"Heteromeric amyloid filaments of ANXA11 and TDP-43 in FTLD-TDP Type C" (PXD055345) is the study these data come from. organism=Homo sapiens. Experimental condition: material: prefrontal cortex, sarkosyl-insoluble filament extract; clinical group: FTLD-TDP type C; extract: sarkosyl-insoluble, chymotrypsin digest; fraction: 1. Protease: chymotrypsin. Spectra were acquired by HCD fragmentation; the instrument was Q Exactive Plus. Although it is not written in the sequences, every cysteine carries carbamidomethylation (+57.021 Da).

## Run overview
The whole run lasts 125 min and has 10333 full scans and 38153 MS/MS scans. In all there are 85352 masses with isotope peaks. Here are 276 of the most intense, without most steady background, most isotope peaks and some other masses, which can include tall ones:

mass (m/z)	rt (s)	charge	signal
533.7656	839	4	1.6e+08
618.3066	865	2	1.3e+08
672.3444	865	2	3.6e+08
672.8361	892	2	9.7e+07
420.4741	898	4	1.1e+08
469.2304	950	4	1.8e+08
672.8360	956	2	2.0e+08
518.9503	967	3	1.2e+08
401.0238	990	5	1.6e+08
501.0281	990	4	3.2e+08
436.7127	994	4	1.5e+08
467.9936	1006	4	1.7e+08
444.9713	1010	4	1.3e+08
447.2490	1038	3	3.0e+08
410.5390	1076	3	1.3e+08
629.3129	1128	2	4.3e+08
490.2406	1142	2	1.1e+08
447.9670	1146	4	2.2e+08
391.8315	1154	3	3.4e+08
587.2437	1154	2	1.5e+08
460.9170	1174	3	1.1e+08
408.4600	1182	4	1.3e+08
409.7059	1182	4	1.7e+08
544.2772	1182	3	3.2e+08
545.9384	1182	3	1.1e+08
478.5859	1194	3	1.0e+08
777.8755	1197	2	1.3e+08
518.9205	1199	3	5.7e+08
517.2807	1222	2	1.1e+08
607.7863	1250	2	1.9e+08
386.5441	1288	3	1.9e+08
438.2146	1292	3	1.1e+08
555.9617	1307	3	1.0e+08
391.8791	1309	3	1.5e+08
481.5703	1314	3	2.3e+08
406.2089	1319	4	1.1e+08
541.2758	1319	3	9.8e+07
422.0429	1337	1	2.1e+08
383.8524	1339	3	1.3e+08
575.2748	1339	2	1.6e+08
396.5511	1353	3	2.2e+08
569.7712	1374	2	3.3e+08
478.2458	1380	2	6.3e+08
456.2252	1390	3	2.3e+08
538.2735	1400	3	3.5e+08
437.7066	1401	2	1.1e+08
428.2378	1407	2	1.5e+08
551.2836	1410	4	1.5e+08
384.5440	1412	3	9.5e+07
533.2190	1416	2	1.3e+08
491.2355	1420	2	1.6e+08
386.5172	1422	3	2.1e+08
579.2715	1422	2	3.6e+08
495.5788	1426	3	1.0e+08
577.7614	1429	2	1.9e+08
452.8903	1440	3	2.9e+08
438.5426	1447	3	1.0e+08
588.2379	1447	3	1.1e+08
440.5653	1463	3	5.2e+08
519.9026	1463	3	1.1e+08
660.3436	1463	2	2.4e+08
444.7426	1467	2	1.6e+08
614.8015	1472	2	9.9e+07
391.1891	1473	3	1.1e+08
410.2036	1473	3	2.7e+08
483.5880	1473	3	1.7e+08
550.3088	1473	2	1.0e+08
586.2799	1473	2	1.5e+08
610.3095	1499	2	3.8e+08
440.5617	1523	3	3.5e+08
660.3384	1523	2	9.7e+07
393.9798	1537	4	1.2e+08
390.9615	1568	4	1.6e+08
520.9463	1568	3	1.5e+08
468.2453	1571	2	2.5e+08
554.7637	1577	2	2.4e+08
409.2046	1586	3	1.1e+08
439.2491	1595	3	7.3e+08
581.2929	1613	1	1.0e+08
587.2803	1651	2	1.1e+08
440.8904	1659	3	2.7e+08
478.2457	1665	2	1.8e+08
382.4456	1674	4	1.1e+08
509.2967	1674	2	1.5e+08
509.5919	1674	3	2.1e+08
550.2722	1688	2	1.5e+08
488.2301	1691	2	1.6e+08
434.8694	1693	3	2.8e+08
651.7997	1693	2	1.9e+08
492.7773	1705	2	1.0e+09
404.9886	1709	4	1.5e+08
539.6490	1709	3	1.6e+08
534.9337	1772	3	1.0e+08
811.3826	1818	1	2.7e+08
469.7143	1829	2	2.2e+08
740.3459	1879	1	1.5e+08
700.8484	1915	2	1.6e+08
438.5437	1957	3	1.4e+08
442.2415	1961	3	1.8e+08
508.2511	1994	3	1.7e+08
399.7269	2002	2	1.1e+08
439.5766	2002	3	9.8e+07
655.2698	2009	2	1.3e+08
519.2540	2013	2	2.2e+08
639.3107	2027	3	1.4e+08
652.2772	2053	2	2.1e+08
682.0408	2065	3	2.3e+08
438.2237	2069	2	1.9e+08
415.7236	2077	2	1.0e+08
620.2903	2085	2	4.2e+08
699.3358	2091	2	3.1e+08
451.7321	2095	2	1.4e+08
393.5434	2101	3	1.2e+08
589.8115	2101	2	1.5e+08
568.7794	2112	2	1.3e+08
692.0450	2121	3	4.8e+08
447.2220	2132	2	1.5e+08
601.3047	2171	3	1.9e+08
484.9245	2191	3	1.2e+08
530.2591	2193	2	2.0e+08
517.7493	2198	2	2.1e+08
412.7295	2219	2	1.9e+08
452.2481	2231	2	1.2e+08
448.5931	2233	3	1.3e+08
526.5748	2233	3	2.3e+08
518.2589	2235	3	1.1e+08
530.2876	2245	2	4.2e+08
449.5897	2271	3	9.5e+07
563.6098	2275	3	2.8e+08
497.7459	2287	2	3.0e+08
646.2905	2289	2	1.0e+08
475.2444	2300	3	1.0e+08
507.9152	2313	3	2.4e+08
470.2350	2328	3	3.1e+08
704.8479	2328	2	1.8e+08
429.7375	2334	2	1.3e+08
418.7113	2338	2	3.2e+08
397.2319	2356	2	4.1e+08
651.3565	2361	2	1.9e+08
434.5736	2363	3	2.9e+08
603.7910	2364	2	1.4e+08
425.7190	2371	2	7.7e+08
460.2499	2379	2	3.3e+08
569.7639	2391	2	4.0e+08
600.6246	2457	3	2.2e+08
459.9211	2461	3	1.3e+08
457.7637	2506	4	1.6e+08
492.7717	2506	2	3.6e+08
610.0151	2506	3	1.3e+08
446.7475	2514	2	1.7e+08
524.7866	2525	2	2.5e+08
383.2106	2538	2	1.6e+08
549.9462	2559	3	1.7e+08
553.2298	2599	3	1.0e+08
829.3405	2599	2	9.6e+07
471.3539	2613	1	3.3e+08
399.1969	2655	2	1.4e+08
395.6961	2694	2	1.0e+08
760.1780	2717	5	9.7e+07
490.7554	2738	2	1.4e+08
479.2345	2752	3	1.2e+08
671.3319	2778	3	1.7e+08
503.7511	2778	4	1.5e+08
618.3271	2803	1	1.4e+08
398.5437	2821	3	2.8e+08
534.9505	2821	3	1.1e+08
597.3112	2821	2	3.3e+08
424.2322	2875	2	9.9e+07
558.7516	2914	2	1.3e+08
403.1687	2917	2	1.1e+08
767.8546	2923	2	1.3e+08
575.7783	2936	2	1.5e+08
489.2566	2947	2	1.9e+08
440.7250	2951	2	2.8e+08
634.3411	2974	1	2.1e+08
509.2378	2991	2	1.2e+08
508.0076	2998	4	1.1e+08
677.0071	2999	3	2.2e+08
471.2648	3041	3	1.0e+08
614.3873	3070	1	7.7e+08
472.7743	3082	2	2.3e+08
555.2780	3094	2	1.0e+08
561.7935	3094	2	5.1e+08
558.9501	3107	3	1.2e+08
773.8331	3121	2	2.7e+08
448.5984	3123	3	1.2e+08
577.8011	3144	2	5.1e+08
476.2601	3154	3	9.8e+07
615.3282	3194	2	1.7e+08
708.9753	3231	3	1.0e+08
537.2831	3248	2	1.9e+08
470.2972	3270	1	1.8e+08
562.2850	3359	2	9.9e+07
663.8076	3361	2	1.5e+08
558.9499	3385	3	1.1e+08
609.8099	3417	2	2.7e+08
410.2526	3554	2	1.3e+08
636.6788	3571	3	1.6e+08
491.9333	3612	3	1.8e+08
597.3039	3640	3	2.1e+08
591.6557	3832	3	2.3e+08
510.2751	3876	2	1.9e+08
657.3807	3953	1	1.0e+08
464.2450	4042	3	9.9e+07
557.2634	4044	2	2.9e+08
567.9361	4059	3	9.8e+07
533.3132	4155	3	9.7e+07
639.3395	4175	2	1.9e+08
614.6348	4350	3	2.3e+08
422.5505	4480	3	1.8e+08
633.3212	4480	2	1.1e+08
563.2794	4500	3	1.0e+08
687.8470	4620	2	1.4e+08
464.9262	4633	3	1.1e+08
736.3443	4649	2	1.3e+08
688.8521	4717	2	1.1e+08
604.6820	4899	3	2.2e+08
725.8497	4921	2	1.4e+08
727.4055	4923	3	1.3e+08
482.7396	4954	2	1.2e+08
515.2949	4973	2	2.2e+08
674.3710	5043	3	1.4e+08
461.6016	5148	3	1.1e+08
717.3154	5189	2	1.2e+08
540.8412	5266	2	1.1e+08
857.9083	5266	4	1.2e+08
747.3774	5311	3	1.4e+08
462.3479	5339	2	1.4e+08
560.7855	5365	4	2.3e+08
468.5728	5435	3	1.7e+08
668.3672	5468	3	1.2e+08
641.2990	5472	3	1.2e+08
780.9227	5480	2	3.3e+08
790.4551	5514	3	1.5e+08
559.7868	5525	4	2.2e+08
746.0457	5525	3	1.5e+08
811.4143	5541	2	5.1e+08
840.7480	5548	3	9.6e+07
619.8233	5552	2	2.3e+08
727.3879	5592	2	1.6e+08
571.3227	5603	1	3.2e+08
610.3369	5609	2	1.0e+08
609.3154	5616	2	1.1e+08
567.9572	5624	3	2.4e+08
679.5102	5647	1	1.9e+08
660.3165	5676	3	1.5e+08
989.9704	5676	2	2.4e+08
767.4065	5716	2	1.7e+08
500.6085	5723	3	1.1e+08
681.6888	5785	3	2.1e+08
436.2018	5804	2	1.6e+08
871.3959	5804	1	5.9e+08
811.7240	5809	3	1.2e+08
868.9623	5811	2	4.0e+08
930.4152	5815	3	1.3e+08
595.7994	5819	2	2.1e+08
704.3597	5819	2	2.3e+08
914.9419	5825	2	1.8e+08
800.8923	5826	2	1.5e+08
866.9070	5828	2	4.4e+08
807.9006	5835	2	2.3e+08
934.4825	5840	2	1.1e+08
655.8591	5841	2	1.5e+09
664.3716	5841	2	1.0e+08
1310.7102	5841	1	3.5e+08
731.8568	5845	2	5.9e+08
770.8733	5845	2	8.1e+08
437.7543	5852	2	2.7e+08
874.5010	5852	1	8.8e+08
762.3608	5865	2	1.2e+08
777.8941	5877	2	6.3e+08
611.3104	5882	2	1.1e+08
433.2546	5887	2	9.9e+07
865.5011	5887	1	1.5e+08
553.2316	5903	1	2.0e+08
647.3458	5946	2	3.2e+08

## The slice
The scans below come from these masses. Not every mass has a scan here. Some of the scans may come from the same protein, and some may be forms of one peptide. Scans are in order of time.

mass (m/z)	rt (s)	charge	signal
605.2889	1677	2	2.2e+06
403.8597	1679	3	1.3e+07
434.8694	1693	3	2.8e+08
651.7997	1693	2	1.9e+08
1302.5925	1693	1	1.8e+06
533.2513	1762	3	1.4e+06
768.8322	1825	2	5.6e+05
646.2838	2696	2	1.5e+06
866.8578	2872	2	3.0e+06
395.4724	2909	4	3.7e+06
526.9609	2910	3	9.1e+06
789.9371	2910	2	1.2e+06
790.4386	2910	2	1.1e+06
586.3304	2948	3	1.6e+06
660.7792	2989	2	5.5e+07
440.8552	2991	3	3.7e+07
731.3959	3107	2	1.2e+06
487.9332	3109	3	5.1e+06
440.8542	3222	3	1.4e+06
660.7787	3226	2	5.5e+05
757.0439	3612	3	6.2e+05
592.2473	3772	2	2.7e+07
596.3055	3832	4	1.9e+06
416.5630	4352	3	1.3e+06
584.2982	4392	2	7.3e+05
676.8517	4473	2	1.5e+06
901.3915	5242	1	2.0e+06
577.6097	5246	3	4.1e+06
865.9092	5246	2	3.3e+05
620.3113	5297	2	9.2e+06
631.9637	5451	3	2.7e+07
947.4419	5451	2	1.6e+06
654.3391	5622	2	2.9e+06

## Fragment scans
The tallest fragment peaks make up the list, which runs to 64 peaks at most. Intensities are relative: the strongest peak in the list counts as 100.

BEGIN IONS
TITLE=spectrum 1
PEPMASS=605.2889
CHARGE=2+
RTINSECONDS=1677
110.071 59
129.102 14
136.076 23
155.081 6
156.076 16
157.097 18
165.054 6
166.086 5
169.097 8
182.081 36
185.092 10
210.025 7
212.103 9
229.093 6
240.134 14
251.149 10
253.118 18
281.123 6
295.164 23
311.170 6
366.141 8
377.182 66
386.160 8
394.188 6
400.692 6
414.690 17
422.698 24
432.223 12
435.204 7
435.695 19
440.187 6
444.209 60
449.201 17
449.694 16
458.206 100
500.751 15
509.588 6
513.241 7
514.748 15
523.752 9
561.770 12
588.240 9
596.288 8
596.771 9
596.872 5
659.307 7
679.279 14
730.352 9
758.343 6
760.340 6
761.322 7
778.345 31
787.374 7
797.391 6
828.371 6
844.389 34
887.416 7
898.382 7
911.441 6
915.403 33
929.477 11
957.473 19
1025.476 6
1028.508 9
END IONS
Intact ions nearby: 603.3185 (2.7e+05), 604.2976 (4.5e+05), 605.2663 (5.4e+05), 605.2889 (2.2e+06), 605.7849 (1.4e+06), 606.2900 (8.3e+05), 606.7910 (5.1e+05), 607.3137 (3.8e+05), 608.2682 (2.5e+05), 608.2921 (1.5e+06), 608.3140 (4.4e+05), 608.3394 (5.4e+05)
Labelled peaks: y1 at 182.08 | y2 at 295.16 | y3 at 432.22 | y6 at 797.39 | y7 at 911.44 | y8 at 1025.48 | y8^2 at 513.24 | y9^2 at 561.77 | b2 at 185.09 | b6 at 679.28 | b7 at 778.35 | b8 at 915.40 | b8^2 at 458.21 | b9^2 at 514.75 | b3-H2O at 281.12 | b7-H2O at 760.34 | b7-NH3 at 761.32 | b8-NH3 at 898.38 | b8-H2O^2 at 449.20 | b8-NH3^2 at 449.69 | a2 at 157.10 | a8 at 887.42 | p-NH3^2 at 596.77 | internal PN at 212.10 | internal NN at 229.09 | internal HI at 251.15 | immonium H at 110.07 | immonium Y at 136.08
Leading candidate: SPNNHEVHIY (highly likely)

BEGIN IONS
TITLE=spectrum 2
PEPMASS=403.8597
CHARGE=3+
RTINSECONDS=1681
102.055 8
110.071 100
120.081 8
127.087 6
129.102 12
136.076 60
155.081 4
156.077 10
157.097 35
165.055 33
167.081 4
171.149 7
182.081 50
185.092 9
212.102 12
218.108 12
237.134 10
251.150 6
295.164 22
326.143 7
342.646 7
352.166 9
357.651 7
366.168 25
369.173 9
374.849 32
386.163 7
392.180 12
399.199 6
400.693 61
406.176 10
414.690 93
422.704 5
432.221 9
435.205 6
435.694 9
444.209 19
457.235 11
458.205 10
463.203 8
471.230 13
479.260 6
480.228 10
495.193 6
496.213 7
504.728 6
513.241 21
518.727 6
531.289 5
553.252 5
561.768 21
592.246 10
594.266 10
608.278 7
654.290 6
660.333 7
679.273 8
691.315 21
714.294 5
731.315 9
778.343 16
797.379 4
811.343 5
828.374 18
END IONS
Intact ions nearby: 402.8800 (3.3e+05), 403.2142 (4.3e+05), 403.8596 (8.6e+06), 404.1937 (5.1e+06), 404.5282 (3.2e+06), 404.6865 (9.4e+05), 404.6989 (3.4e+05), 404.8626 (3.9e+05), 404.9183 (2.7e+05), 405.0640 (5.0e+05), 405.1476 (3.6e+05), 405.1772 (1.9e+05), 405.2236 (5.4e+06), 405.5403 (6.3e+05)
The same neutral mass as scan 1, in a different charge state and at about the same time. Recurring here: that scan's b6, b7, b8^2, y1, y2, y3, y8^2 and y9^2.
Labelled peaks: y1 at 182.08 | y2 at 295.16 | y3 at 432.22 | y4 at 531.29 | y5 at 660.33 | y6^2 at 399.20 | y8^2 at 513.24 | y9^2 at 561.77 | y9^3 at 374.85 | b2 at 185.09 | b6 at 679.27 | b7 at 778.34 | b8^2 at 458.21 | y8-NH3^2 at 504.73 | y9-NH3^2 at 553.25 | b2-H2O at 167.08 | a2 at 157.10 | internal PNN at 326.14 | internal PNNH at 463.20 | internal EVHI at 479.26 | internal NNHE at 495.19 | internal PNNHE at 592.25 | internal PNNHEV at 691.32 | immonium E at 102.06 | immonium H at 110.07 | immonium Y at 136.08
Leading candidate: SPNNHEVHIY (almost certain)

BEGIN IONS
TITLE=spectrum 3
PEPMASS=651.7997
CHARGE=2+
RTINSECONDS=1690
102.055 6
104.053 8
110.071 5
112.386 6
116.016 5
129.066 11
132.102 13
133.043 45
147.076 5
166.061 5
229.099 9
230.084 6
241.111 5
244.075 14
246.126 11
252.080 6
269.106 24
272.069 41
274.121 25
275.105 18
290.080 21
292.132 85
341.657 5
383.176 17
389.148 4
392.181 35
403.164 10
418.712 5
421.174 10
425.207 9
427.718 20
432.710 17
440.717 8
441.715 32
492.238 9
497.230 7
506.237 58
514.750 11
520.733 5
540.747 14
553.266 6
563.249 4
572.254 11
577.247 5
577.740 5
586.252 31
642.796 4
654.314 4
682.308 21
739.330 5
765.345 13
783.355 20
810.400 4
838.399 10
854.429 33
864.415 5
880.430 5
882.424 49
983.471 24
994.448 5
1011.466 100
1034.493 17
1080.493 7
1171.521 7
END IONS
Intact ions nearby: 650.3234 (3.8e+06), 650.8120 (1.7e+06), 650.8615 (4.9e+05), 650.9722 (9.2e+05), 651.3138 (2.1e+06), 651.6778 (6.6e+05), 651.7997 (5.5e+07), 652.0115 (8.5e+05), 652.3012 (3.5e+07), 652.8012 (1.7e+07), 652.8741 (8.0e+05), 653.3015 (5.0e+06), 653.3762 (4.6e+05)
Labelled peaks: y1 at 132.10 | y2 at 292.13 | y3 at 421.17 | y8 at 1034.49 | b2 at 269.11 | b3 at 425.21 | b4 at 553.27 | b5 at 682.31 | b5^2 at 341.66 | b6 at 783.36 | b6^2 at 392.18 | b7 at 882.42 | b7^2 at 441.72 | b8 at 1011.47 | b8^2 at 506.24 | b9^2 at 586.25 | y2-H2O at 274.12 | y3-H2O at 403.16 | b6-H2O at 765.35 | b6-H2O^2 at 383.18 | b7-H2O at 864.42 | b7-H2O^2 at 432.71 | b8-NH3 at 994.45 | b8-H2O^2 at 497.23 | b9-H2O^2 at 577.25 | b9-NH3^2 at 577.74 | a2 at 241.11 | a5 at 654.31 | a7 at 854.43 | a8 at 983.47 | p-H2O^2 at 642.80 | internal EC-H2O at 272.07 | internal EC at 290.08 | internal VEC at 389.15 | immonium E at 102.06 | immonium M at 104.05 | immonium H at 110.07 | immonium C(cam) at 133.04
Leading candidate: MHRQETVECL (almost certain)

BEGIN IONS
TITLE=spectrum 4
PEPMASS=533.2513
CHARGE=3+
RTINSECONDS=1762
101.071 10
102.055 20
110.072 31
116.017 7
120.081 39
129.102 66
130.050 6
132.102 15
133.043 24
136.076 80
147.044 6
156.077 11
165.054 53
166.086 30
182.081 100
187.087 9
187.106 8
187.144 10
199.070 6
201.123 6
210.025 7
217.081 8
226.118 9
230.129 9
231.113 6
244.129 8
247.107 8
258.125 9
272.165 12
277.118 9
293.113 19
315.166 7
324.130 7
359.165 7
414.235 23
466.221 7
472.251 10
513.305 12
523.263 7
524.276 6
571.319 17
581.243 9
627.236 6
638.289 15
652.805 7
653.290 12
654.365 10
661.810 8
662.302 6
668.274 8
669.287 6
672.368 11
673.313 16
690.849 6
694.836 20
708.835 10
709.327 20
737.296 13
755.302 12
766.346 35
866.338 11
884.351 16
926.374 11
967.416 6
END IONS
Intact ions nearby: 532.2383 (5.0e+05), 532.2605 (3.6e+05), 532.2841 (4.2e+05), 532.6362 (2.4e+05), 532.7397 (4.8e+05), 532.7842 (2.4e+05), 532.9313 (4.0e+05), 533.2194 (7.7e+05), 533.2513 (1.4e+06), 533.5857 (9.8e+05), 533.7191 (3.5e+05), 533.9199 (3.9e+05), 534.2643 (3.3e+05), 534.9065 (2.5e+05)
Labelled peaks: y1 at 182.08 | y4 at 523.26 | y5 at 638.29 | y6 at 709.33 | y7 at 766.35 | y8 at 926.37 | b3 at 359.17 | b4 at 472.25 | b5 at 571.32 | b6 at 672.37 | b12^2 at 673.31 | b13^2 at 708.84 | immonium C(cam) at 133.04 | immonium Y at 136.08
Leading candidate: SDRIVTCGADRNAY (almost certain)

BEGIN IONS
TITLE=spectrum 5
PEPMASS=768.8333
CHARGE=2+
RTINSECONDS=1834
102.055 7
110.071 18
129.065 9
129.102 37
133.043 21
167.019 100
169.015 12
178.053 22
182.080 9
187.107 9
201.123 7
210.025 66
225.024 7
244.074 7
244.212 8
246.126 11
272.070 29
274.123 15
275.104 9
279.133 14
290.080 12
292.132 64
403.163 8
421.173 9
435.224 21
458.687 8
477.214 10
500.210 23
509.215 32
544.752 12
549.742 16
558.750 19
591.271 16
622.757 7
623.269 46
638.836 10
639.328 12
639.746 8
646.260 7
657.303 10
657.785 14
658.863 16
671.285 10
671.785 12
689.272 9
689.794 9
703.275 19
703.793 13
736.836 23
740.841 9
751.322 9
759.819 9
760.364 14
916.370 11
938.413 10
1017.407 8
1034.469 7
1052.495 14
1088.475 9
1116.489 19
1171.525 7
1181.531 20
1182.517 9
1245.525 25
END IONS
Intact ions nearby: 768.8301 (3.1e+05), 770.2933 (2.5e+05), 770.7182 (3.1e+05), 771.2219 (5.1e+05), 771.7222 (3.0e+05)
Relative to scan 3, this peptide measures about 234.07 Da heavier. The peaks in common include scan 3's y2 and y3. Moved by the same mass, divided by the ion's charge: that scan's b5 to 916.37 (b7 here), b5^2 to 458.69 (b7^2 here), b6 to 1017.41 (b8 here), b6^2 to 509.22 (b8^2 here), b7 to 1116.49 (b9 here).
Labelled peaks: y2 at 292.13 | y3 at 421.17 | y8 at 1034.47 | y9 at 1171.53 | b7 at 916.37 | b7^2 at 458.69 | b8 at 1017.41 | b8^2 at 509.22 | b9 at 1116.49 | b9^2 at 558.75 | b10 at 1245.53 | b10^2 at 623.27 | b11^2 at 703.28 | y2-H2O at 274.12 | y3-H2O at 403.16 | b8-H2O^2 at 500.21 | b9-CH4SO at 1052.50 | b9-H2O^2 at 549.74 | b10-CH4SO at 1181.53 | p-H2O^2 at 759.82 | immonium E at 102.06 | immonium H at 110.07 | immonium C(cam) at 133.04
Leading candidate: SMM(ox)HRQETVECL (about even) / SM(ox)MHRQETVECL (less likely)
The peaks do not settle the modification site.

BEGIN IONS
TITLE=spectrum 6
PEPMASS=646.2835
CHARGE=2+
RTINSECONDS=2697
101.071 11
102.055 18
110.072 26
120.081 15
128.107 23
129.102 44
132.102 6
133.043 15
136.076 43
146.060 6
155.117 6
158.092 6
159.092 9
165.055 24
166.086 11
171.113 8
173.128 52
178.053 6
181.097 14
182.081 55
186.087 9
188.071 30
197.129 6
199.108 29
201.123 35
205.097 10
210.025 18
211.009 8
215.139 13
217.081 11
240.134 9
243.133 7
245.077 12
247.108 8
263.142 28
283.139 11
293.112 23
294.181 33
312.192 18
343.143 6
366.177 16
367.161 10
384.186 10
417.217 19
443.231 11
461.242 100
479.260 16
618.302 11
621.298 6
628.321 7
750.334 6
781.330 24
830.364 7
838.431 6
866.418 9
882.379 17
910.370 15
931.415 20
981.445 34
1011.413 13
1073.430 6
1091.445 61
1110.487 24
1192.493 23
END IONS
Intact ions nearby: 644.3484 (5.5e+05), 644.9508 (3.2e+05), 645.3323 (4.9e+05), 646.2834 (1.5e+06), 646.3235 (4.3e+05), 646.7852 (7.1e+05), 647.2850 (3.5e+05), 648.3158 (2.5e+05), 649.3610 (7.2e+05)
Labelled peaks: y1 at 182.08 | y6 at 830.36 | y7 at 931.42 | y8 at 1091.45 | y9 at 1192.49 | b2 at 201.12 | b5 at 618.30 | b7 at 866.42 | b8 at 981.45 | b9 at 1110.49 | y2-H2O at 293.11 | y8-H2O at 1073.43 | b3-H2O at 343.14 | a2 at 173.13 | immonium E at 102.06 | immonium F at 120.08 | immonium C(cam) at 133.04 | immonium Y at 136.08
Leading candidate: VTCTRFTDEY (almost certain)

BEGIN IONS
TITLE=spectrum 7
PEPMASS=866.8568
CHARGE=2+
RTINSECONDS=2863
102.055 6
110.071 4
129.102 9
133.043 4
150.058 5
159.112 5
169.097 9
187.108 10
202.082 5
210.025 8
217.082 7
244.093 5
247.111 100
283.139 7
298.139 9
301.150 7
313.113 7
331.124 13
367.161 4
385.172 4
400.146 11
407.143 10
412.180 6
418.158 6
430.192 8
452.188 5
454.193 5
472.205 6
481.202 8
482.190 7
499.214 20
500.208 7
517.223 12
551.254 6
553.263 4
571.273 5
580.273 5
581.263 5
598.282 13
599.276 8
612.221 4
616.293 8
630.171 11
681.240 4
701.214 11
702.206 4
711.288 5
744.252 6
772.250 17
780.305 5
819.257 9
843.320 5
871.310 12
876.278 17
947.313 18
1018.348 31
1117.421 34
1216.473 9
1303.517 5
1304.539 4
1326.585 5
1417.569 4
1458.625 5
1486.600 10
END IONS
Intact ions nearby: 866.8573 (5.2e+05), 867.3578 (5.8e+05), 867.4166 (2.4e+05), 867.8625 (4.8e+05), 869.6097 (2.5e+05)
Labelled peaks: y1 at 150.06 | y2 at 247.11 | y3 at 407.14 | y6 at 819.26 | y7 at 876.28 | y8 at 947.31 | y9 at 1018.35 | y10 at 1117.42 | y11 at 1216.47 | y12 at 1303.52 | y13 at 1417.57 | b2 at 187.11 | b4 at 430.19 | b5 at 517.22 | b6 at 616.29 | b13 at 1326.59 | b14 at 1486.60 | b2-H2O at 169.10 | b3-H2O at 298.14 | b4-H2O at 412.18 | b5-H2O at 499.21 | b6-H2O at 598.28 | b6-NH3 at 599.28 | a2 at 159.11 | internal NS at 202.08 | internal SE at 217.08 | internal EN at 244.09 | internal NSV-H2O at 283.14 | internal NSV at 301.15 | internal SEN-H2O at 313.11 | internal SEN at 331.12 | internal SENS at 418.16 | immonium E at 102.06 | immonium H at 110.07 | immonium C(cam) at 133.04
Leading candidate: VSENSVVAAGHDCCPM (almost certain)

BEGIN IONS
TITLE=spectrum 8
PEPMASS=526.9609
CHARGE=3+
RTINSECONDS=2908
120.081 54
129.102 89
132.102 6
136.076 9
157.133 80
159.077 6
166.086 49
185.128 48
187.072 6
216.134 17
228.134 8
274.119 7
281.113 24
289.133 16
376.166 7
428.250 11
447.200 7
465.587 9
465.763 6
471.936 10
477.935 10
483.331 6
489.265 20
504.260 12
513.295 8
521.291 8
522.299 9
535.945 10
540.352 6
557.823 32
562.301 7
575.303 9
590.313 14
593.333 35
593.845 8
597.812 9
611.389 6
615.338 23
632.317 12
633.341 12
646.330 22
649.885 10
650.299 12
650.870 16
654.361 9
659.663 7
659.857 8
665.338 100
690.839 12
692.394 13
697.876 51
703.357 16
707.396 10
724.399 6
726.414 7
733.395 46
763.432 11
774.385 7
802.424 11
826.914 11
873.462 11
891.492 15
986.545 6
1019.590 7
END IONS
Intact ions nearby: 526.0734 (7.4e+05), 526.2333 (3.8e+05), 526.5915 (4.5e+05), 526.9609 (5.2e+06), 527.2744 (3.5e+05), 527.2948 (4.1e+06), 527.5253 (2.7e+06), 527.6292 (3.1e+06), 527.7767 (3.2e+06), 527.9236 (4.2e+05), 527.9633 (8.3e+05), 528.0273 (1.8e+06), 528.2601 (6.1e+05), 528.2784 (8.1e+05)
Labelled peaks: y1 at 166.09 | y2 at 281.11 | y5 at 593.33 | y6 at 692.39 | y7 at 763.43 | y9 at 891.49 | y10 at 1019.59 | y11^2 at 590.31 | y12^2 at 654.36 | y13^2 at 697.88 | y13^3 at 465.59 | y14^2 at 733.40 | y14^3 at 489.27 | b2 at 185.13 | b10 at 986.55 | b11^2 at 557.82 | b13^2 at 649.89 | b14^2 at 707.40 | a2 at 157.13 | internal AS at 159.08 | internal AD at 187.07 | internal SK at 216.13 | internal KC at 289.13 | internal SKC at 376.17 | internal KLAD at 428.25 | internal ASKC at 447.20 | internal SKCK at 504.26 | immonium F at 120.08
Leading candidate: LASKCKGAAVKLADF (almost certain)

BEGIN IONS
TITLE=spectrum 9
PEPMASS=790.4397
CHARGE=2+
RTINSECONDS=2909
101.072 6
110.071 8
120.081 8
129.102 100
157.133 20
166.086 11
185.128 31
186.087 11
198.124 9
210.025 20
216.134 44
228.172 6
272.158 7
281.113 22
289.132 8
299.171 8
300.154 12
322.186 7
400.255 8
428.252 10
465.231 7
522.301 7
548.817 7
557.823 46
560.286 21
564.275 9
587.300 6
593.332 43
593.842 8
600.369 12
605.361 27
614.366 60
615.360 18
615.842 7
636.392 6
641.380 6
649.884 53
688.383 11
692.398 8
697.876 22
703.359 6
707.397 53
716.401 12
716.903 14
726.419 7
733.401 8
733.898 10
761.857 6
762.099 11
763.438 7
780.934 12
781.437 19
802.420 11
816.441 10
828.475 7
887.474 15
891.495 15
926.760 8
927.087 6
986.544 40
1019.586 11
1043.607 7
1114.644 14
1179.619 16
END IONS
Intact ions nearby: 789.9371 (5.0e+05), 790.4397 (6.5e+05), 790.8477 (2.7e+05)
Labelled peaks: y1 at 166.09 | y2 at 281.11 | y4 at 465.23 | y5 at 593.33 | y6 at 692.40 | y7 at 763.44 | y9 at 891.50 | y10 at 1019.59 | y11 at 1179.62 | y13^2 at 697.88 | y14^2 at 733.40 | b2 at 185.13 | b3 at 272.16 | b4 at 400.26 | b5 at 560.29 | b6 at 688.38 | b8 at 816.44 | b9 at 887.47 | b10 at 986.54 | b11 at 1114.64 | b11^2 at 557.82 | b12^2 at 614.37 | b13^2 at 649.88 | b14^2 at 707.40 | b11-H2O^2 at 548.82 | b12-H2O^2 at 605.36 | a2 at 157.13 | p-H2O^2 at 780.93 | internal SK-H2O at 198.12 | internal SK at 216.13 | internal VK at 228.17 | internal KC at 289.13 | internal GAAV at 299.17 | internal LAD at 300.15 | internal KLAD at 428.25 | immonium F at 120.08 | y14^2 iso1 at 733.90 | p-H2O^2 iso1 at 781.44
Leading candidate: LASKCKGAAVKLADF isolated at M+1 (almost certain)

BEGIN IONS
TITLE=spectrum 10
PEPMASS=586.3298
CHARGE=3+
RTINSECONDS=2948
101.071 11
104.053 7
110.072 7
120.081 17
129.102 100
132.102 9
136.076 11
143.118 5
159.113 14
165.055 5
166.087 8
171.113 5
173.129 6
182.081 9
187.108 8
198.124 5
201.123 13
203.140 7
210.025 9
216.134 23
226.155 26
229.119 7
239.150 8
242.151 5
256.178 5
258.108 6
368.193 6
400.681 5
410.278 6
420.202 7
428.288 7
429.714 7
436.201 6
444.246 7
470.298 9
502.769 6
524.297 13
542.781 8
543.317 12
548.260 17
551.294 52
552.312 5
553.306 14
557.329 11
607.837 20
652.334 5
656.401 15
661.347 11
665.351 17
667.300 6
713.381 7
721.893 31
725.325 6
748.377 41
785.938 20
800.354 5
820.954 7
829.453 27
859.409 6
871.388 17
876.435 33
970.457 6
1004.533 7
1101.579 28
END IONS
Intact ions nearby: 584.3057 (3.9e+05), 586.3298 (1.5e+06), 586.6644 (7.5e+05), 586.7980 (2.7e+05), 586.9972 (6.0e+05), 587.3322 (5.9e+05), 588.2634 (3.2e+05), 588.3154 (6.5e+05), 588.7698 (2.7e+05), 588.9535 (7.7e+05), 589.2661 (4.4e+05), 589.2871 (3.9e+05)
Labelled peaks: y3 at 420.20 | y4 at 548.26 | y5 at 661.35 | y6 at 748.38 | y7 at 876.44 | y8 at 1004.53 | y8^2 at 502.77 | y9 at 1101.58 | y9^2 at 551.29 | y10^2 at 607.84 | y11^2 at 665.35 | y12^2 at 721.89 | y13^2 at 785.94 | y13^3 at 524.30 | y14^2 at 829.45 | y14^3 at 553.31 | b2 at 187.11 | b4 at 428.29 | b5 at 543.32 | b6 at 656.40 | y7-NH3 at 859.41 | y7-H2O^2 at 429.71 | y9-NH3^2 at 542.78 | y12-NH3^2 at 713.38 | b4-H2O at 410.28 | a2 at 159.11 | internal SI-CO at 173.13 | internal SK-H2O at 198.12 | internal SI at 201.12 | internal SK at 216.13 | internal PK at 226.16 | internal LD at 229.12 | internal IQ at 242.15 | internal SKLD at 444.25 | internal KLDI at 470.30 | immonium Q at 101.07 | immonium M at 104.05
Leading candidate: VSKLDIPKQSIQRNM (almost certain)

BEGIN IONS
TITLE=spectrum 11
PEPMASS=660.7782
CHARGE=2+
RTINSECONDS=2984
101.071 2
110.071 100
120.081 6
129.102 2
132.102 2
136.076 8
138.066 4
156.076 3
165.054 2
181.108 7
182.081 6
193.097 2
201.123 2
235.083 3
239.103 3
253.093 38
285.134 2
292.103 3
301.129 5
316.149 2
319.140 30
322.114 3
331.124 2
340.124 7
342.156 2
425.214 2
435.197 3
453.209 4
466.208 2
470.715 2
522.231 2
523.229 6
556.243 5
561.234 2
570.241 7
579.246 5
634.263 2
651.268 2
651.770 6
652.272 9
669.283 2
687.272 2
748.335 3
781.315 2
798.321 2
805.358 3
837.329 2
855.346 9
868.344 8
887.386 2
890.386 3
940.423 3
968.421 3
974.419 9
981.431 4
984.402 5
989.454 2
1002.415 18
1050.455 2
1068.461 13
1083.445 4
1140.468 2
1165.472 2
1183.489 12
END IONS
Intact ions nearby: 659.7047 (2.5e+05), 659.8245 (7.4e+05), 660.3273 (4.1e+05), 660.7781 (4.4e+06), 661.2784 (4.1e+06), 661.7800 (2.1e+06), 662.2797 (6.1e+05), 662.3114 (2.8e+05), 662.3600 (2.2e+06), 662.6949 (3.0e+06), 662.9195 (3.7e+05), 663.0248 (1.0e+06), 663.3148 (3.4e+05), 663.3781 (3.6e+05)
Labelled peaks: y1 at 182.08 | y2 at 319.14 | y3 at 466.21 | y4 at 523.23 | y5 at 652.27 | y6 at 781.32 | y7 at 868.34 | y8 at 981.43 | y9 at 1068.46 | y10 at 1183.49 | b2 at 253.09 | b3 at 340.12 | b4 at 453.21 | b6 at 669.28 | b7 at 798.32 | b8 at 855.35 | b9 at 1002.42 | b10^2 at 570.24 | y2-H2O at 301.13 | y5-H2O at 634.26 | y9-H2O at 1050.46 | y10-H2O at 1165.47 | b2-H2O at 235.08 | b3-H2O at 322.11 | b4-H2O at 435.20 | b5-H2O at 522.23 | b6-H2O at 651.27 | b8-H2O at 837.33 | b9-H2O at 984.40 | b10-H2O^2 at 561.23 | a4 at 425.21 | a9 at 974.42 | p-H2O^2 at 651.77 | internal SI at 201.12 | internal FH at 285.13 | internal DSI at 316.15 | internal GFH at 342.16 | immonium H at 110.07 | immonium F at 120.08 | immonium Y at 136.08
Leading candidate: HDSISEEGFHY (almost certain)

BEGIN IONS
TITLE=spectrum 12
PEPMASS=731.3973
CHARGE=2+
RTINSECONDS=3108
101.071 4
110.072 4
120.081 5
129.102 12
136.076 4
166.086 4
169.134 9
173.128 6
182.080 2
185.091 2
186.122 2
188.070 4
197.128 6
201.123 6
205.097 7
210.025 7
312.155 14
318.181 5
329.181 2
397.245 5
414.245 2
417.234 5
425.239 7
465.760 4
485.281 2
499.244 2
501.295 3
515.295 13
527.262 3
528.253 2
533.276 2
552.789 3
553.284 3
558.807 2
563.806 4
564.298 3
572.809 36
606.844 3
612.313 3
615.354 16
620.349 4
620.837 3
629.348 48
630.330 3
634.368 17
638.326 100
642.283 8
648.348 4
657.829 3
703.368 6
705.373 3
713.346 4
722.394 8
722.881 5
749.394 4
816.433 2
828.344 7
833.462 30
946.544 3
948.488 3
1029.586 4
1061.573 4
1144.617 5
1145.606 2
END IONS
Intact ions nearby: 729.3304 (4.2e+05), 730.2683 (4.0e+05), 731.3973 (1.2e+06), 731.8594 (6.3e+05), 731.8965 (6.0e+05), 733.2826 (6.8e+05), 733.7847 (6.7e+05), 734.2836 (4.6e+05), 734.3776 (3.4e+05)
Labelled peaks: y1 at 205.10 | y2 at 318.18 | b3 at 414.25 | b4 at 485.28 | b5 at 648.35 | b6 at 705.37 | b7 at 833.46 | b7^2 at 417.23 | b8^2 at 465.76 | b9 at 1029.59 | b9^2 at 515.30 | b10 at 1144.62 | b10^2 at 572.81 | b11^2 at 629.35 | b5-H2O at 630.33 | b7-NH3 at 816.43 | b10-H2O^2 at 563.81 | b10-NH3^2 at 564.30 | b11-H2O^2 at 620.35 | b11-NH3^2 at 620.84 | p-H2O^2 at 722.39 | p-NH3^2 at 722.88 | internal PV-CO at 169.13 | internal GK at 186.12 | internal PV at 197.13 | internal PVD at 312.16 | internal KEA at 329.18 | internal PVDI at 425.24 | immonium Y at 136.08
Leading candidate: RKEAYGKPVDIW (almost certain)

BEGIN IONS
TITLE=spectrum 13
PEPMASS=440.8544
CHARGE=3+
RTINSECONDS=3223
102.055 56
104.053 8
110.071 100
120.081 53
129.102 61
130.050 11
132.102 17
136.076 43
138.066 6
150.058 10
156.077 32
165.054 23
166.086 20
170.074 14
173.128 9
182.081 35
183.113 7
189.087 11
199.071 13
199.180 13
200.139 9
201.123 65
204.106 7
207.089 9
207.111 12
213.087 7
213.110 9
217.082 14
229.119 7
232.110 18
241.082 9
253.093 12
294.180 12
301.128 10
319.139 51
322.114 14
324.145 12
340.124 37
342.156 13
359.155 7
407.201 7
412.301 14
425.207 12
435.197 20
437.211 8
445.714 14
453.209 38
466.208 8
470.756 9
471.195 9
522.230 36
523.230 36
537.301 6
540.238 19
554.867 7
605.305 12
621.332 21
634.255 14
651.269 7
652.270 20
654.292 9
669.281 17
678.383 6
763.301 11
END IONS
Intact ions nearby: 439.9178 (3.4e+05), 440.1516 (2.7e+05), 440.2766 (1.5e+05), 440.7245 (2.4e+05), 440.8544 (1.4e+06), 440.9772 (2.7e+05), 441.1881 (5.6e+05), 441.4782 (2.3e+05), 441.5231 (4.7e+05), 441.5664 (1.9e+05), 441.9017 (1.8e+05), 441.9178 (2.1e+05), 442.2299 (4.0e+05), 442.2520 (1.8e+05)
The same neutral mass as scan 11, in a different charge state, but 4 min later. Recurring here: scan 11's b3, b4, b6, y1, y2, y3, y4 and y5.
Labelled peaks: y1 at 182.08 | y2 at 319.14 | y3 at 466.21 | y4 at 523.23 | y5 at 652.27 | b2 at 253.09 | b3 at 340.12 | b4 at 453.21 | b5 at 540.24 | b6 at 669.28 | y2-H2O at 301.13 | y5-H2O at 634.26 | y6-H2O at 763.30 | b3-H2O at 322.11 | b4-H2O at 435.20 | b5-H2O at 522.23 | b6-H2O at 651.27 | internal SI-CO at 173.13 | internal SI-H2O at 183.11 | internal SE-CO at 189.09 | internal SE-H2O at 199.07 | internal SI at 201.12 | internal SE at 217.08 | internal GFH at 342.16 | internal EGFH at 471.20 | immonium E at 102.06 | immonium H at 110.07 | immonium F at 120.08 | immonium Y at 136.08
Leading candidate: HDSISEEGFHY (almost certain)

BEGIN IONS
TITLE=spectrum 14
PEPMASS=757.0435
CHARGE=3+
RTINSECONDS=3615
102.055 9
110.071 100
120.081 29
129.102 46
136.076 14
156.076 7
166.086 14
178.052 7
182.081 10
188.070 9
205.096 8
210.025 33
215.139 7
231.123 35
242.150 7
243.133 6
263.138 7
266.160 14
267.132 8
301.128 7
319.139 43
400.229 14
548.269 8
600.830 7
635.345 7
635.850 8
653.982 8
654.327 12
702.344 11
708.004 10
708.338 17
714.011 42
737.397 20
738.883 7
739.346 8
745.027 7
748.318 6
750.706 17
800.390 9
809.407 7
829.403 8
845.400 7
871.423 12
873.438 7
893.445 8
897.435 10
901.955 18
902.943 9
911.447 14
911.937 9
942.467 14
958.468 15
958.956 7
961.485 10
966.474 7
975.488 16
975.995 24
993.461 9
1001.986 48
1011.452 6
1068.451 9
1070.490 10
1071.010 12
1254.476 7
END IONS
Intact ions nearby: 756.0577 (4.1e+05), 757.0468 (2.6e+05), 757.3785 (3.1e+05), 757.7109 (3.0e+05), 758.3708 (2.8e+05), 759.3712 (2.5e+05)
Labelled peaks: y1 at 182.08 | y2 at 319.14 | y9 at 1068.45 | y16^2 at 958.47 | y17^2 at 1001.99 | y18^3 at 714.01 | b2 at 266.16 | b10^2 at 600.83 | b15^2 at 873.44 | b16^2 at 901.96 | b17^2 at 975.49 | y2-H2O at 301.13 | y17-NH3^2 at 993.46 | b11-H2O^2 at 635.35 | b16-NH3^2 at 893.45 | b17-H2O^2 at 966.47 | p-H2O^3 at 750.71 | internal GF at 205.10 | immonium E at 102.06 | immonium H at 110.07 | immonium F at 120.08 | immonium Y at 136.08 | b11-H2O^2 iso1 at 635.85 | b17^2 iso1 at 976.00
Leading candidate: KHSNIVRLHDSISEEGFHY isolated at M+1 (highly likely)

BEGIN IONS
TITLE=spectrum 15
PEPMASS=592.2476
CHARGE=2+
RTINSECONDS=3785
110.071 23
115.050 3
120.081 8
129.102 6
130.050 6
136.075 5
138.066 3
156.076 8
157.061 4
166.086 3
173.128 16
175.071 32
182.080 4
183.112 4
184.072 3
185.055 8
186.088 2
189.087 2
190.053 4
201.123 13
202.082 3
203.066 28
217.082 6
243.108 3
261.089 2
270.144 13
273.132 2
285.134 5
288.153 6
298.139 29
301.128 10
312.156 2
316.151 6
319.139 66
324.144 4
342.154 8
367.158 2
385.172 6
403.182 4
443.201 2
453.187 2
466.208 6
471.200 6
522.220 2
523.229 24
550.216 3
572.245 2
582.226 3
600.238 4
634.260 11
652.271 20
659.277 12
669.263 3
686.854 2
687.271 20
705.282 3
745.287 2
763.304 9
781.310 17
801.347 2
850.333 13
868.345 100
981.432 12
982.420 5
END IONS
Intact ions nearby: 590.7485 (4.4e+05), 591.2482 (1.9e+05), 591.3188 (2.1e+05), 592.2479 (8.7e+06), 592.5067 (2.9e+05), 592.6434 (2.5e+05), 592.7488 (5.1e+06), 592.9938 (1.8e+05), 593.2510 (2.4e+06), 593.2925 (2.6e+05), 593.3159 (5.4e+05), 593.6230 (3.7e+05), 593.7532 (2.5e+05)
Compared with scan 13, this peptide measures about 137.06 Da lighter. Shared peaks include scan 13's y1, y2, y3, y4 and y5. Moved by the same mass: that scan's b3 to 203.07 (b2 here), b4 to 316.15 (b3 here), b5 to 403.18 (b4 here).
Labelled peaks: y1 at 182.08 | y2 at 319.14 | y3 at 466.21 | y4 at 523.23 | y5 at 652.27 | y6 at 781.31 | y7 at 868.35 | y8 at 981.43 | b2 at 203.07 | b3 at 316.15 | b4 at 403.18 | y2-H2O at 301.13 | y5-H2O at 634.26 | y6-H2O at 763.30 | y7-H2O at 850.33 | b2-H2O at 185.06 | b3-H2O at 298.14 | b4-H2O at 385.17 | a2 at 175.07 | a3 at 288.15 | internal SI-CO at 173.13 | internal SI-H2O at 183.11 | internal SE-CO at 189.09 | internal SI at 201.12 | internal SE at 217.08 | internal FH at 285.13 | internal GFH at 342.15 | internal EGFH at 471.20 | immonium H at 110.07 | immonium F at 120.08 | immonium Y at 136.08
Leading candidate: DSISEEGFHY (almost certain)

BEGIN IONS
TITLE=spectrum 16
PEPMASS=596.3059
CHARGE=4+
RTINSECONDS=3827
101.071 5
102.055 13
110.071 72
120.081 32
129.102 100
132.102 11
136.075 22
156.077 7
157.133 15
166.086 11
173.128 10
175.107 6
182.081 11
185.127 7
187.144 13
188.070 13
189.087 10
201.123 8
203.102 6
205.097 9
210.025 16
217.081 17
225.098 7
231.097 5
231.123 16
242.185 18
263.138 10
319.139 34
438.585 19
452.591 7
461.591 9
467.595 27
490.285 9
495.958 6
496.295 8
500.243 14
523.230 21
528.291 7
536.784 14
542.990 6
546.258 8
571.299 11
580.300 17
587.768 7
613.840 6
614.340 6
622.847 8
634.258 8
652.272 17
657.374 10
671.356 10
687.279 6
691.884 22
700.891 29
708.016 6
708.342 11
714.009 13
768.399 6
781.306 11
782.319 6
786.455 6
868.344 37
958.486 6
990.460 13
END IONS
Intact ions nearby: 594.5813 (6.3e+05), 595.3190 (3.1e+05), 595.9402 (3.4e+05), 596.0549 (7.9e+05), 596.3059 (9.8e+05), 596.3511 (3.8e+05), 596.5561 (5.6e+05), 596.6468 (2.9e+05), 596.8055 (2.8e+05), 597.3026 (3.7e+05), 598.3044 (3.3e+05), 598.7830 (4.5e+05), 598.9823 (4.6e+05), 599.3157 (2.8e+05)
Labelled peaks: y1 at 182.08 | y2 at 319.14 | y4 at 523.23 | y5 at 652.27 | y6 at 781.31 | y7 at 868.34 | y18^3 at 714.01 | b2 at 242.19 | b11^2 at 657.37 | b11^3 at 438.59 | b12^2 at 700.89 | b12^3 at 467.60 | y5-H2O at 634.26 | b12-H2O^2 at 691.88 | internal SI-CO at 173.13 | internal SE-CO at 189.09 | internal SI at 201.12 | internal GF at 205.10 | internal SE at 217.08 | internal HS at 225.10 | immonium E at 102.06 | immonium H at 110.07 | immonium F at 120.08 | immonium Y at 136.08
Leading candidate: LKHSNIVRLHDSISEEGFHY isolated at M+1 (almost certain)

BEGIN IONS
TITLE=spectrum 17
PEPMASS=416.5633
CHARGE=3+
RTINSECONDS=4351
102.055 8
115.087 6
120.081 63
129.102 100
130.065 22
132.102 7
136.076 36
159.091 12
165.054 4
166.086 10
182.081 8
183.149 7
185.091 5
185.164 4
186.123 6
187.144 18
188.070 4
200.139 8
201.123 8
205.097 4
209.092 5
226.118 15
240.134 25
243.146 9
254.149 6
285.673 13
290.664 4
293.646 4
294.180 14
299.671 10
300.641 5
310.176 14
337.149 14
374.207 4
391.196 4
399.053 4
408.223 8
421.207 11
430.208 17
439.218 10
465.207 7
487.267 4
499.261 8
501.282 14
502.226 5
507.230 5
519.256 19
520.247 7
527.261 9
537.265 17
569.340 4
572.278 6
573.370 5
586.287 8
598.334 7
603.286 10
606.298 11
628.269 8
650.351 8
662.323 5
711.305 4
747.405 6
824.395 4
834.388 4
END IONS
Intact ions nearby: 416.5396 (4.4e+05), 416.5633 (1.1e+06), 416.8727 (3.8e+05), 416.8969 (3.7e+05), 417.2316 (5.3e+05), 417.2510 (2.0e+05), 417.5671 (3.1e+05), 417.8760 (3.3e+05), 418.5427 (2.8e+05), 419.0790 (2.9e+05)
Labelled peaks: y1 at 166.09 | y2 at 294.18 | y3 at 408.22 | y4 at 537.27 | y5 at 650.35 | y6 at 747.41 | y6^2 at 374.21 | b4 at 501.28 | b5 at 598.33 | b5^2 at 299.67 | y3-NH3 at 391.20 | y4-H2O at 519.26 | b5-H2O^2 at 290.66 | immonium E at 102.06 | immonium F at 120.08 | immonium W at 159.09
Leading candidate: VKWSPLENKF (almost certain)

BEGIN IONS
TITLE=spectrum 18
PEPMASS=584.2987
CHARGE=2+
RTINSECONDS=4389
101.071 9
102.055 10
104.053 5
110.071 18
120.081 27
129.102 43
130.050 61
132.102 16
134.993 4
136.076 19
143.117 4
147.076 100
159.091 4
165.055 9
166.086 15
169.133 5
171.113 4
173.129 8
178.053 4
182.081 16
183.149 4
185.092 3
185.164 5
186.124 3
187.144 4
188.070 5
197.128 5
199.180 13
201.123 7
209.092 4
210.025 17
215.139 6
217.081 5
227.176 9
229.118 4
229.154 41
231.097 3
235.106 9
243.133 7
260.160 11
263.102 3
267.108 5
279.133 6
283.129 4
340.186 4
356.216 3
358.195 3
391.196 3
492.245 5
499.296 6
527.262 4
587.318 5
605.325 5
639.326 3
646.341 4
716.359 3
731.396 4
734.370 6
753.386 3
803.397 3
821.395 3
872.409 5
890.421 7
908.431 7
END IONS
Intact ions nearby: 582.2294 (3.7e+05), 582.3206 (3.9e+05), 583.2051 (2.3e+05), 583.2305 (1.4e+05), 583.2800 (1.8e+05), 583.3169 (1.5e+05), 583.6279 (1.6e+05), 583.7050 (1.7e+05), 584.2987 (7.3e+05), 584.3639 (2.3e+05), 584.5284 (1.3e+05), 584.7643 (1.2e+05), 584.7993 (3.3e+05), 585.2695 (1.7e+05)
Labelled peaks: y1 at 147.08 | y2 at 260.16 | b2 at 263.10 | b3 at 391.20 | b4 at 492.25 | b5 at 605.33 | b6 at 734.37 | b7 at 821.40 | b8 at 908.43 | y1-NH3 at 130.05 | y2-NH3 at 243.13 | b5-H2O at 587.32 | b6-H2O at 716.36 | b7-H2O at 803.40 | b8-H2O at 890.42 | a2 at 235.11 | internal SI-CO at 173.13 | internal TL-CO at 187.14 | internal TL-H2O at 197.13 | internal SI at 201.12 | internal TL at 215.14 | internal ES at 217.08 | immonium Q at 101.07 | immonium E at 102.06 | immonium F at 120.08
Leading candidate: DFKTLESSIQ (almost certain)

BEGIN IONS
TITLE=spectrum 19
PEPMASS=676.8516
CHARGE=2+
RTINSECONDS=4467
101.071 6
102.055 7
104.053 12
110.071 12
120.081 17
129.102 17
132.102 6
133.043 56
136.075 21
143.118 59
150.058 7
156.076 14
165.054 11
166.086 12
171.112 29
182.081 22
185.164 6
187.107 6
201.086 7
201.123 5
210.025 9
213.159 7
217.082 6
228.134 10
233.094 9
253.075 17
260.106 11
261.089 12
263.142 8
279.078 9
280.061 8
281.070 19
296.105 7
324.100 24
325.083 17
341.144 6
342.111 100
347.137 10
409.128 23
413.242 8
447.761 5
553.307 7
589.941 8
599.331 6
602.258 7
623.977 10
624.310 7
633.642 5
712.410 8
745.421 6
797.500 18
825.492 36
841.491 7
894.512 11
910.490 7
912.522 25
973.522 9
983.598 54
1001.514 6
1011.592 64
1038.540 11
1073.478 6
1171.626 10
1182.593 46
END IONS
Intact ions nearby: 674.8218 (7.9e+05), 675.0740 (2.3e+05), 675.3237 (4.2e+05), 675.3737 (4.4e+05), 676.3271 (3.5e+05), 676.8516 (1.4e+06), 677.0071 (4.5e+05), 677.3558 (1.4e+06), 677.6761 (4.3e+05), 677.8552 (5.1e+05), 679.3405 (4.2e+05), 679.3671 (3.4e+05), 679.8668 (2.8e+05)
Labelled peaks: y1 at 182.08 | y2 at 342.11 | y9 at 1038.54 | y11 at 1182.59 | b2 at 171.11 | b3 at 228.13 | b7 at 599.33 | b8 at 712.41 | b9 at 825.49 | b10 at 912.52 | b11 at 1011.59 | b12 at 1171.63 | y2-H2O at 324.10 | b10-H2O at 894.51 | b10-H2O^2 at 447.76 | a2 at 143.12 | a9 at 797.50 | a11 at 983.60 | internal SV at 187.11 | internal IS at 201.12 | internal VC at 260.11 | internal SVC at 347.14 | immonium C(cam) at 133.04 | immonium Y at 136.08
Leading candidate: AVGSGARLISVCY (almost certain)

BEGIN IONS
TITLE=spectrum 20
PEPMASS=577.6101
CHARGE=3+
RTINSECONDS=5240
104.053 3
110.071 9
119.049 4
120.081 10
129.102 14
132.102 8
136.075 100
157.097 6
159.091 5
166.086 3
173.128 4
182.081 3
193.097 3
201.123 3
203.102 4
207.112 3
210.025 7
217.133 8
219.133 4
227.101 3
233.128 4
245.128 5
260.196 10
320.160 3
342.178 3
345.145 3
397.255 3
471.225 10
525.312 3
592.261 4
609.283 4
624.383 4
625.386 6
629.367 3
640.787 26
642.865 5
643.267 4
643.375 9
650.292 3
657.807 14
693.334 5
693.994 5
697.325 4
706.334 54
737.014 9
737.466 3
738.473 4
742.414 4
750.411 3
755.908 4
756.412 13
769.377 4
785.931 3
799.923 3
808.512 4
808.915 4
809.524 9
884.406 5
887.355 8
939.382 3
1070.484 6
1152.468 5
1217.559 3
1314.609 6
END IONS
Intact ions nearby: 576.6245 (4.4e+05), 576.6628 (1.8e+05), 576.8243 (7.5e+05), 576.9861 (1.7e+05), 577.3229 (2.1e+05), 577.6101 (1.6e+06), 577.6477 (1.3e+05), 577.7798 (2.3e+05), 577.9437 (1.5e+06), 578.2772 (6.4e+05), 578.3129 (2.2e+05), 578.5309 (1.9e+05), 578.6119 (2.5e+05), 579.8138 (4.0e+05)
Labelled peaks: y1 at 132.10 | y2 at 260.20 | y3 at 397.26 | y4 at 525.31 | y6 at 769.38 | y7 at 884.41 | y8 at 1070.48 | y9 at 1217.56 | y9^2 at 609.28 | y10 at 1314.61 | y10^2 at 657.81 | y11^2 at 706.33 | y11^3 at 471.23 | b2 at 157.10 | b3 at 320.16 | y11-H2O^2 at 697.33 | a2 at 129.10 | internal PF-CO at 217.13 | internal PF at 245.13 | internal PPF at 342.18 | immonium H at 110.07 | immonium F at 120.08 | immonium Y at 136.08 | immonium W at 159.09
Leading candidate: VGYPPFWDEDQHKL (almost certain)

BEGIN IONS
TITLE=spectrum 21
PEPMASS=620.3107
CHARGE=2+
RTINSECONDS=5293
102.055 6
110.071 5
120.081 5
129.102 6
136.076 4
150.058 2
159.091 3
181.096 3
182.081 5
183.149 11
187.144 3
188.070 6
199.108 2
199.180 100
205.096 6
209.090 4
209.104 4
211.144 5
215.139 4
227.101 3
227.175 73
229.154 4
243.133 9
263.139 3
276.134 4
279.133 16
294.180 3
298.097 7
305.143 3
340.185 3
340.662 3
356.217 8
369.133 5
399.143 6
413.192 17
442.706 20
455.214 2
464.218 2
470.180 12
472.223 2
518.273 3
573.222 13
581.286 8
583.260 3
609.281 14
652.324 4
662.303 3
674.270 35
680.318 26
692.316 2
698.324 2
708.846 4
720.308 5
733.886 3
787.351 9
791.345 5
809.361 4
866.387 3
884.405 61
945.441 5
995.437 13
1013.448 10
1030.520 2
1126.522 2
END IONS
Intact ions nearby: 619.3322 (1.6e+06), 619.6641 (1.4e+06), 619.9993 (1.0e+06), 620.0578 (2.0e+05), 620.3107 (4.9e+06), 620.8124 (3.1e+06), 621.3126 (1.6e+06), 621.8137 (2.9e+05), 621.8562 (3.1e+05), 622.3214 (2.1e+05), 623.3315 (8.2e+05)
Labelled peaks: y1 at 205.10 | y2 at 276.13 | y3 at 413.19 | y4 at 573.22 | y5 at 674.27 | y6 at 787.35 | y7 at 884.41 | y7^2 at 442.71 | y8 at 1013.45 | y9 at 1126.52 | b2 at 227.18 | b3 at 356.22 | y7-H2O at 866.39 | y8-H2O at 995.44 | a2 at 199.18 | internal PI-CO at 183.15 | internal IT-CO at 187.14 | internal EP-CO at 199.11 | internal EP-H2O at 209.09 | internal HA at 209.10 | internal PI at 211.14 | internal IT at 215.14 | internal EP at 227.10 | internal LE at 243.13 | internal CH at 298.10 | internal LEP at 340.19 | internal CHA at 369.13 | internal TCH at 399.14 | internal TCHA at 470.18 | internal PITC at 472.22 | internal PITCH at 609.28 | internal PITCHA at 680.32 | immonium E at 102.06 | immonium H at 110.07 | immonium W at 159.09
Leading candidate: LLEPITCHAW (almost certain)

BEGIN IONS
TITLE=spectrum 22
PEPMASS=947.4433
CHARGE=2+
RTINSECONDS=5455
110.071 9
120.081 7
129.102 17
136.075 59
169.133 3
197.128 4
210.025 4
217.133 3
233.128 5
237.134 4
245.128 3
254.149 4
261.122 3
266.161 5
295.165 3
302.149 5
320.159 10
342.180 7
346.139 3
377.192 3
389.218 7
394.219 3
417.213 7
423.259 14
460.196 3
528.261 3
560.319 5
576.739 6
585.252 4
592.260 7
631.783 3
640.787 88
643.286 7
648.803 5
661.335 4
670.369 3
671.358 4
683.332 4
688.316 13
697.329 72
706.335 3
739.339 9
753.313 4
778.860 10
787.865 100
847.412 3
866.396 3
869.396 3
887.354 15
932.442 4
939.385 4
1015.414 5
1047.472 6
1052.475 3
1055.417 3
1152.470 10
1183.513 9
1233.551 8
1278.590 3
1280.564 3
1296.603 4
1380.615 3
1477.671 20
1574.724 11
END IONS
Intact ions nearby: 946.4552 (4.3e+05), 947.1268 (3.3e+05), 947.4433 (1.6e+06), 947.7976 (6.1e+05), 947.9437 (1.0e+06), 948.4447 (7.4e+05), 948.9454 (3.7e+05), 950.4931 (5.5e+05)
Compared with scan 20, the neutral mass is about 163.06 Da heavier. Shared peaks include scan 20's b3. Moved by the same mass: scan 20's y1 to 295.17 (y2 here), y2 to 423.26 (y3 here), y3 to 560.32 (y4 here), y6 to 932.44 (y7 here), y7 to 1047.47 (y8 here).
Labelled peaks: y2 at 295.17 | y3 at 423.26 | y4 at 560.32 | y7 at 932.44 | y8 at 1047.47 | y9 at 1233.55 | y10 at 1380.62 | y11 at 1477.67 | y11^2 at 739.34 | y12 at 1574.72 | y12^2 at 787.87 | y13^2 at 869.40 | b3 at 320.16 | b4 at 417.21 | b6 at 661.34 | b7 at 847.41 | y12-H2O^2 at 778.86 | b3-H2O at 302.15 | a2 at 129.10 | a4 at 389.22 | internal PF-CO at 217.13 | internal YP-CO at 233.13 | internal PF at 245.13 | internal YP at 261.12 | internal HK at 266.16 | internal PPF at 342.18 | internal QHK at 394.22 | internal PPFW at 528.26 | internal PPFWD at 643.29 | immonium H at 110.07 | immonium F at 120.08 | immonium Y at 136.08
Leading candidate: VGYPPFWDEDQHKLY (almost certain)

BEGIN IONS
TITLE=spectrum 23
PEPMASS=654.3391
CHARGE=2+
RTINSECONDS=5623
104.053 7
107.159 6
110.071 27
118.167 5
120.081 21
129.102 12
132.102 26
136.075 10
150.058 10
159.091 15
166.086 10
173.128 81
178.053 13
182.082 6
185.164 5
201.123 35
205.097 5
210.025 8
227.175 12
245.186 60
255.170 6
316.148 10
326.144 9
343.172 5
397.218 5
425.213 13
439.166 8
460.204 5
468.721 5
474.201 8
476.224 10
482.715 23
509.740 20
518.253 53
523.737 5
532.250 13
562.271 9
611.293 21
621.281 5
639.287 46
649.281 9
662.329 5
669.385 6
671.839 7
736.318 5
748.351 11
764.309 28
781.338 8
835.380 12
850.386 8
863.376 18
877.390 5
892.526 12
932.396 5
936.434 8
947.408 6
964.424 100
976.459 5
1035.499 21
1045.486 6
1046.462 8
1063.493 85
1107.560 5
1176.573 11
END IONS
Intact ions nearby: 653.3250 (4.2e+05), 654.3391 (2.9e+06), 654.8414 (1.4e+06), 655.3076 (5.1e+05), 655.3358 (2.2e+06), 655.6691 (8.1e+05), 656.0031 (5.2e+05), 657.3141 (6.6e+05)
Labelled peaks: y1 at 132.10 | y2 at 245.19 | y6 at 669.39 | y9 at 1107.56 | b2 at 201.12 | b3 at 316.15 | b5 at 639.29 | b7 at 850.39 | b8 at 964.42 | b8^2 at 482.72 | b9 at 1063.49 | b9^2 at 532.25 | b10 at 1176.57 | y2-H2O at 227.18 | b5-H2O at 621.28 | b8-NH3^2 at 474.20 | b9-H2O at 1045.49 | b9-NH3 at 1046.46 | b9-NH3^2 at 523.74 | a2 at 173.13 | a5 at 611.29 | a8 at 936.43 | a9 at 1035.50 | internal PNN at 326.14 | internal PNNV at 425.21 | immonium H at 110.07 | immonium W at 159.09
Leading candidate: SLDWHPNNVLL (almost certain)

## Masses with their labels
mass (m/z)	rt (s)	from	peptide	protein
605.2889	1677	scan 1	SPNNHEVHIY	ARPC1A
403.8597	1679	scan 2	SPNNHEVHIY	ARPC1A
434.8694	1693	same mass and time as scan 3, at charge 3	MHRQETVECL	CAMK2B (or a close relative)
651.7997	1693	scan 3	MHRQETVECL	CAMK2B (or a close relative)
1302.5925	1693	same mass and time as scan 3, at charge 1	MHRQETVECL	CAMK2B (or a close relative)
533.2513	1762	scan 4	SDRIVTCGADRNAY	ARPC1A
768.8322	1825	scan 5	SMM(ox)HRQETVECL (site uncertain)	CAMK2B (or a close relative)
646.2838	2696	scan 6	VTCTRFTDEY	CAMK2B
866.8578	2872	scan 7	VSENSVVAAGHDCCPM	ARPC1A
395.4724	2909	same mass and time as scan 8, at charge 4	LASKCKGAAVKLADF	CAMK2B (or a close relative)
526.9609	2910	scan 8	LASKCKGAAVKLADF	CAMK2B (or a close relative)
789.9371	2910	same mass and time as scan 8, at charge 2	LASKCKGAAVKLADF	CAMK2B (or a close relative)
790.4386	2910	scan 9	LASKCKGAAVKLADF isolated at M+1	CAMK2B (or a close relative)
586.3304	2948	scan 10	VSKLDIPKQSIQRNM	ARPC1A
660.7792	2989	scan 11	HDSISEEGFHY	CAMK2B (or a close relative)
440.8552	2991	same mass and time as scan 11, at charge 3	HDSISEEGFHY	CAMK2B (or a close relative)
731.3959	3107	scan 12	RKEAYGKPVDIW	CAMK2B
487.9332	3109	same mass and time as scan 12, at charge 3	RKEAYGKPVDIW	CAMK2B
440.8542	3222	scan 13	HDSISEEGFHY	CAMK2B (or a close relative)
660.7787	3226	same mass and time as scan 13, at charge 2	HDSISEEGFHY	CAMK2B (or a close relative)
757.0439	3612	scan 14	KHSNIVRLHDSISEEGFHY isolated at M+1	CAMK2B
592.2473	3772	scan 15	DSISEEGFHY	CAMK2B (or a close relative)
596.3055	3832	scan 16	LKHSNIVRLHDSISEEGFHY isolated at M+1	CAMK2B
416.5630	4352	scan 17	VKWSPLENKF	ARPC1A
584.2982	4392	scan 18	DFKTLESSIQ	ARPC1A
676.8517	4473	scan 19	AVGSGARLISVCY	ARPC1A
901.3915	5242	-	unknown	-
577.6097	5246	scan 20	VGYPPFWDEDQHKL	CAMK2B (or a close relative)
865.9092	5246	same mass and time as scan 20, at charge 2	VGYPPFWDEDQHKL	CAMK2B (or a close relative)
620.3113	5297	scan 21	LLEPITCHAW	ARPC1A
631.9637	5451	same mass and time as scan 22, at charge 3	VGYPPFWDEDQHKLY	CAMK2B (or a close relative)
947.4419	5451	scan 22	VGYPPFWDEDQHKLY	CAMK2B (or a close relative)
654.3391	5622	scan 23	SLDWHPNNVLL	ARPC1A (or a close relative)

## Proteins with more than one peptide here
- Scans 1, 2, 4, 7, 10, 17, 18, 19, 21 and 23: 9 peptides of Actin-related protein 2/3 complex subunit 1A (ARPC1A, Q92747). These scans cover residues 7-16, 26-35, 64-77, 102-124, 147-157, 255-270, 283-297 and 356-365 of its 370 residues. 1 of the peptides could also come from a close relative.
- Scans 3, 5, 6, 8, 9, 11, 12, 13, 14, 15, 16, 20 and 22: 11 peptides of Calcium/calmodulin-dependent protein kinase type II subunit beta (CAMK2B, Q13554). These scans cover residues 5-14, 68-87, 144-158, 187-198, 209-223 and 280-291 of its 666 residues. 7 of the peptides could also come from a close relative.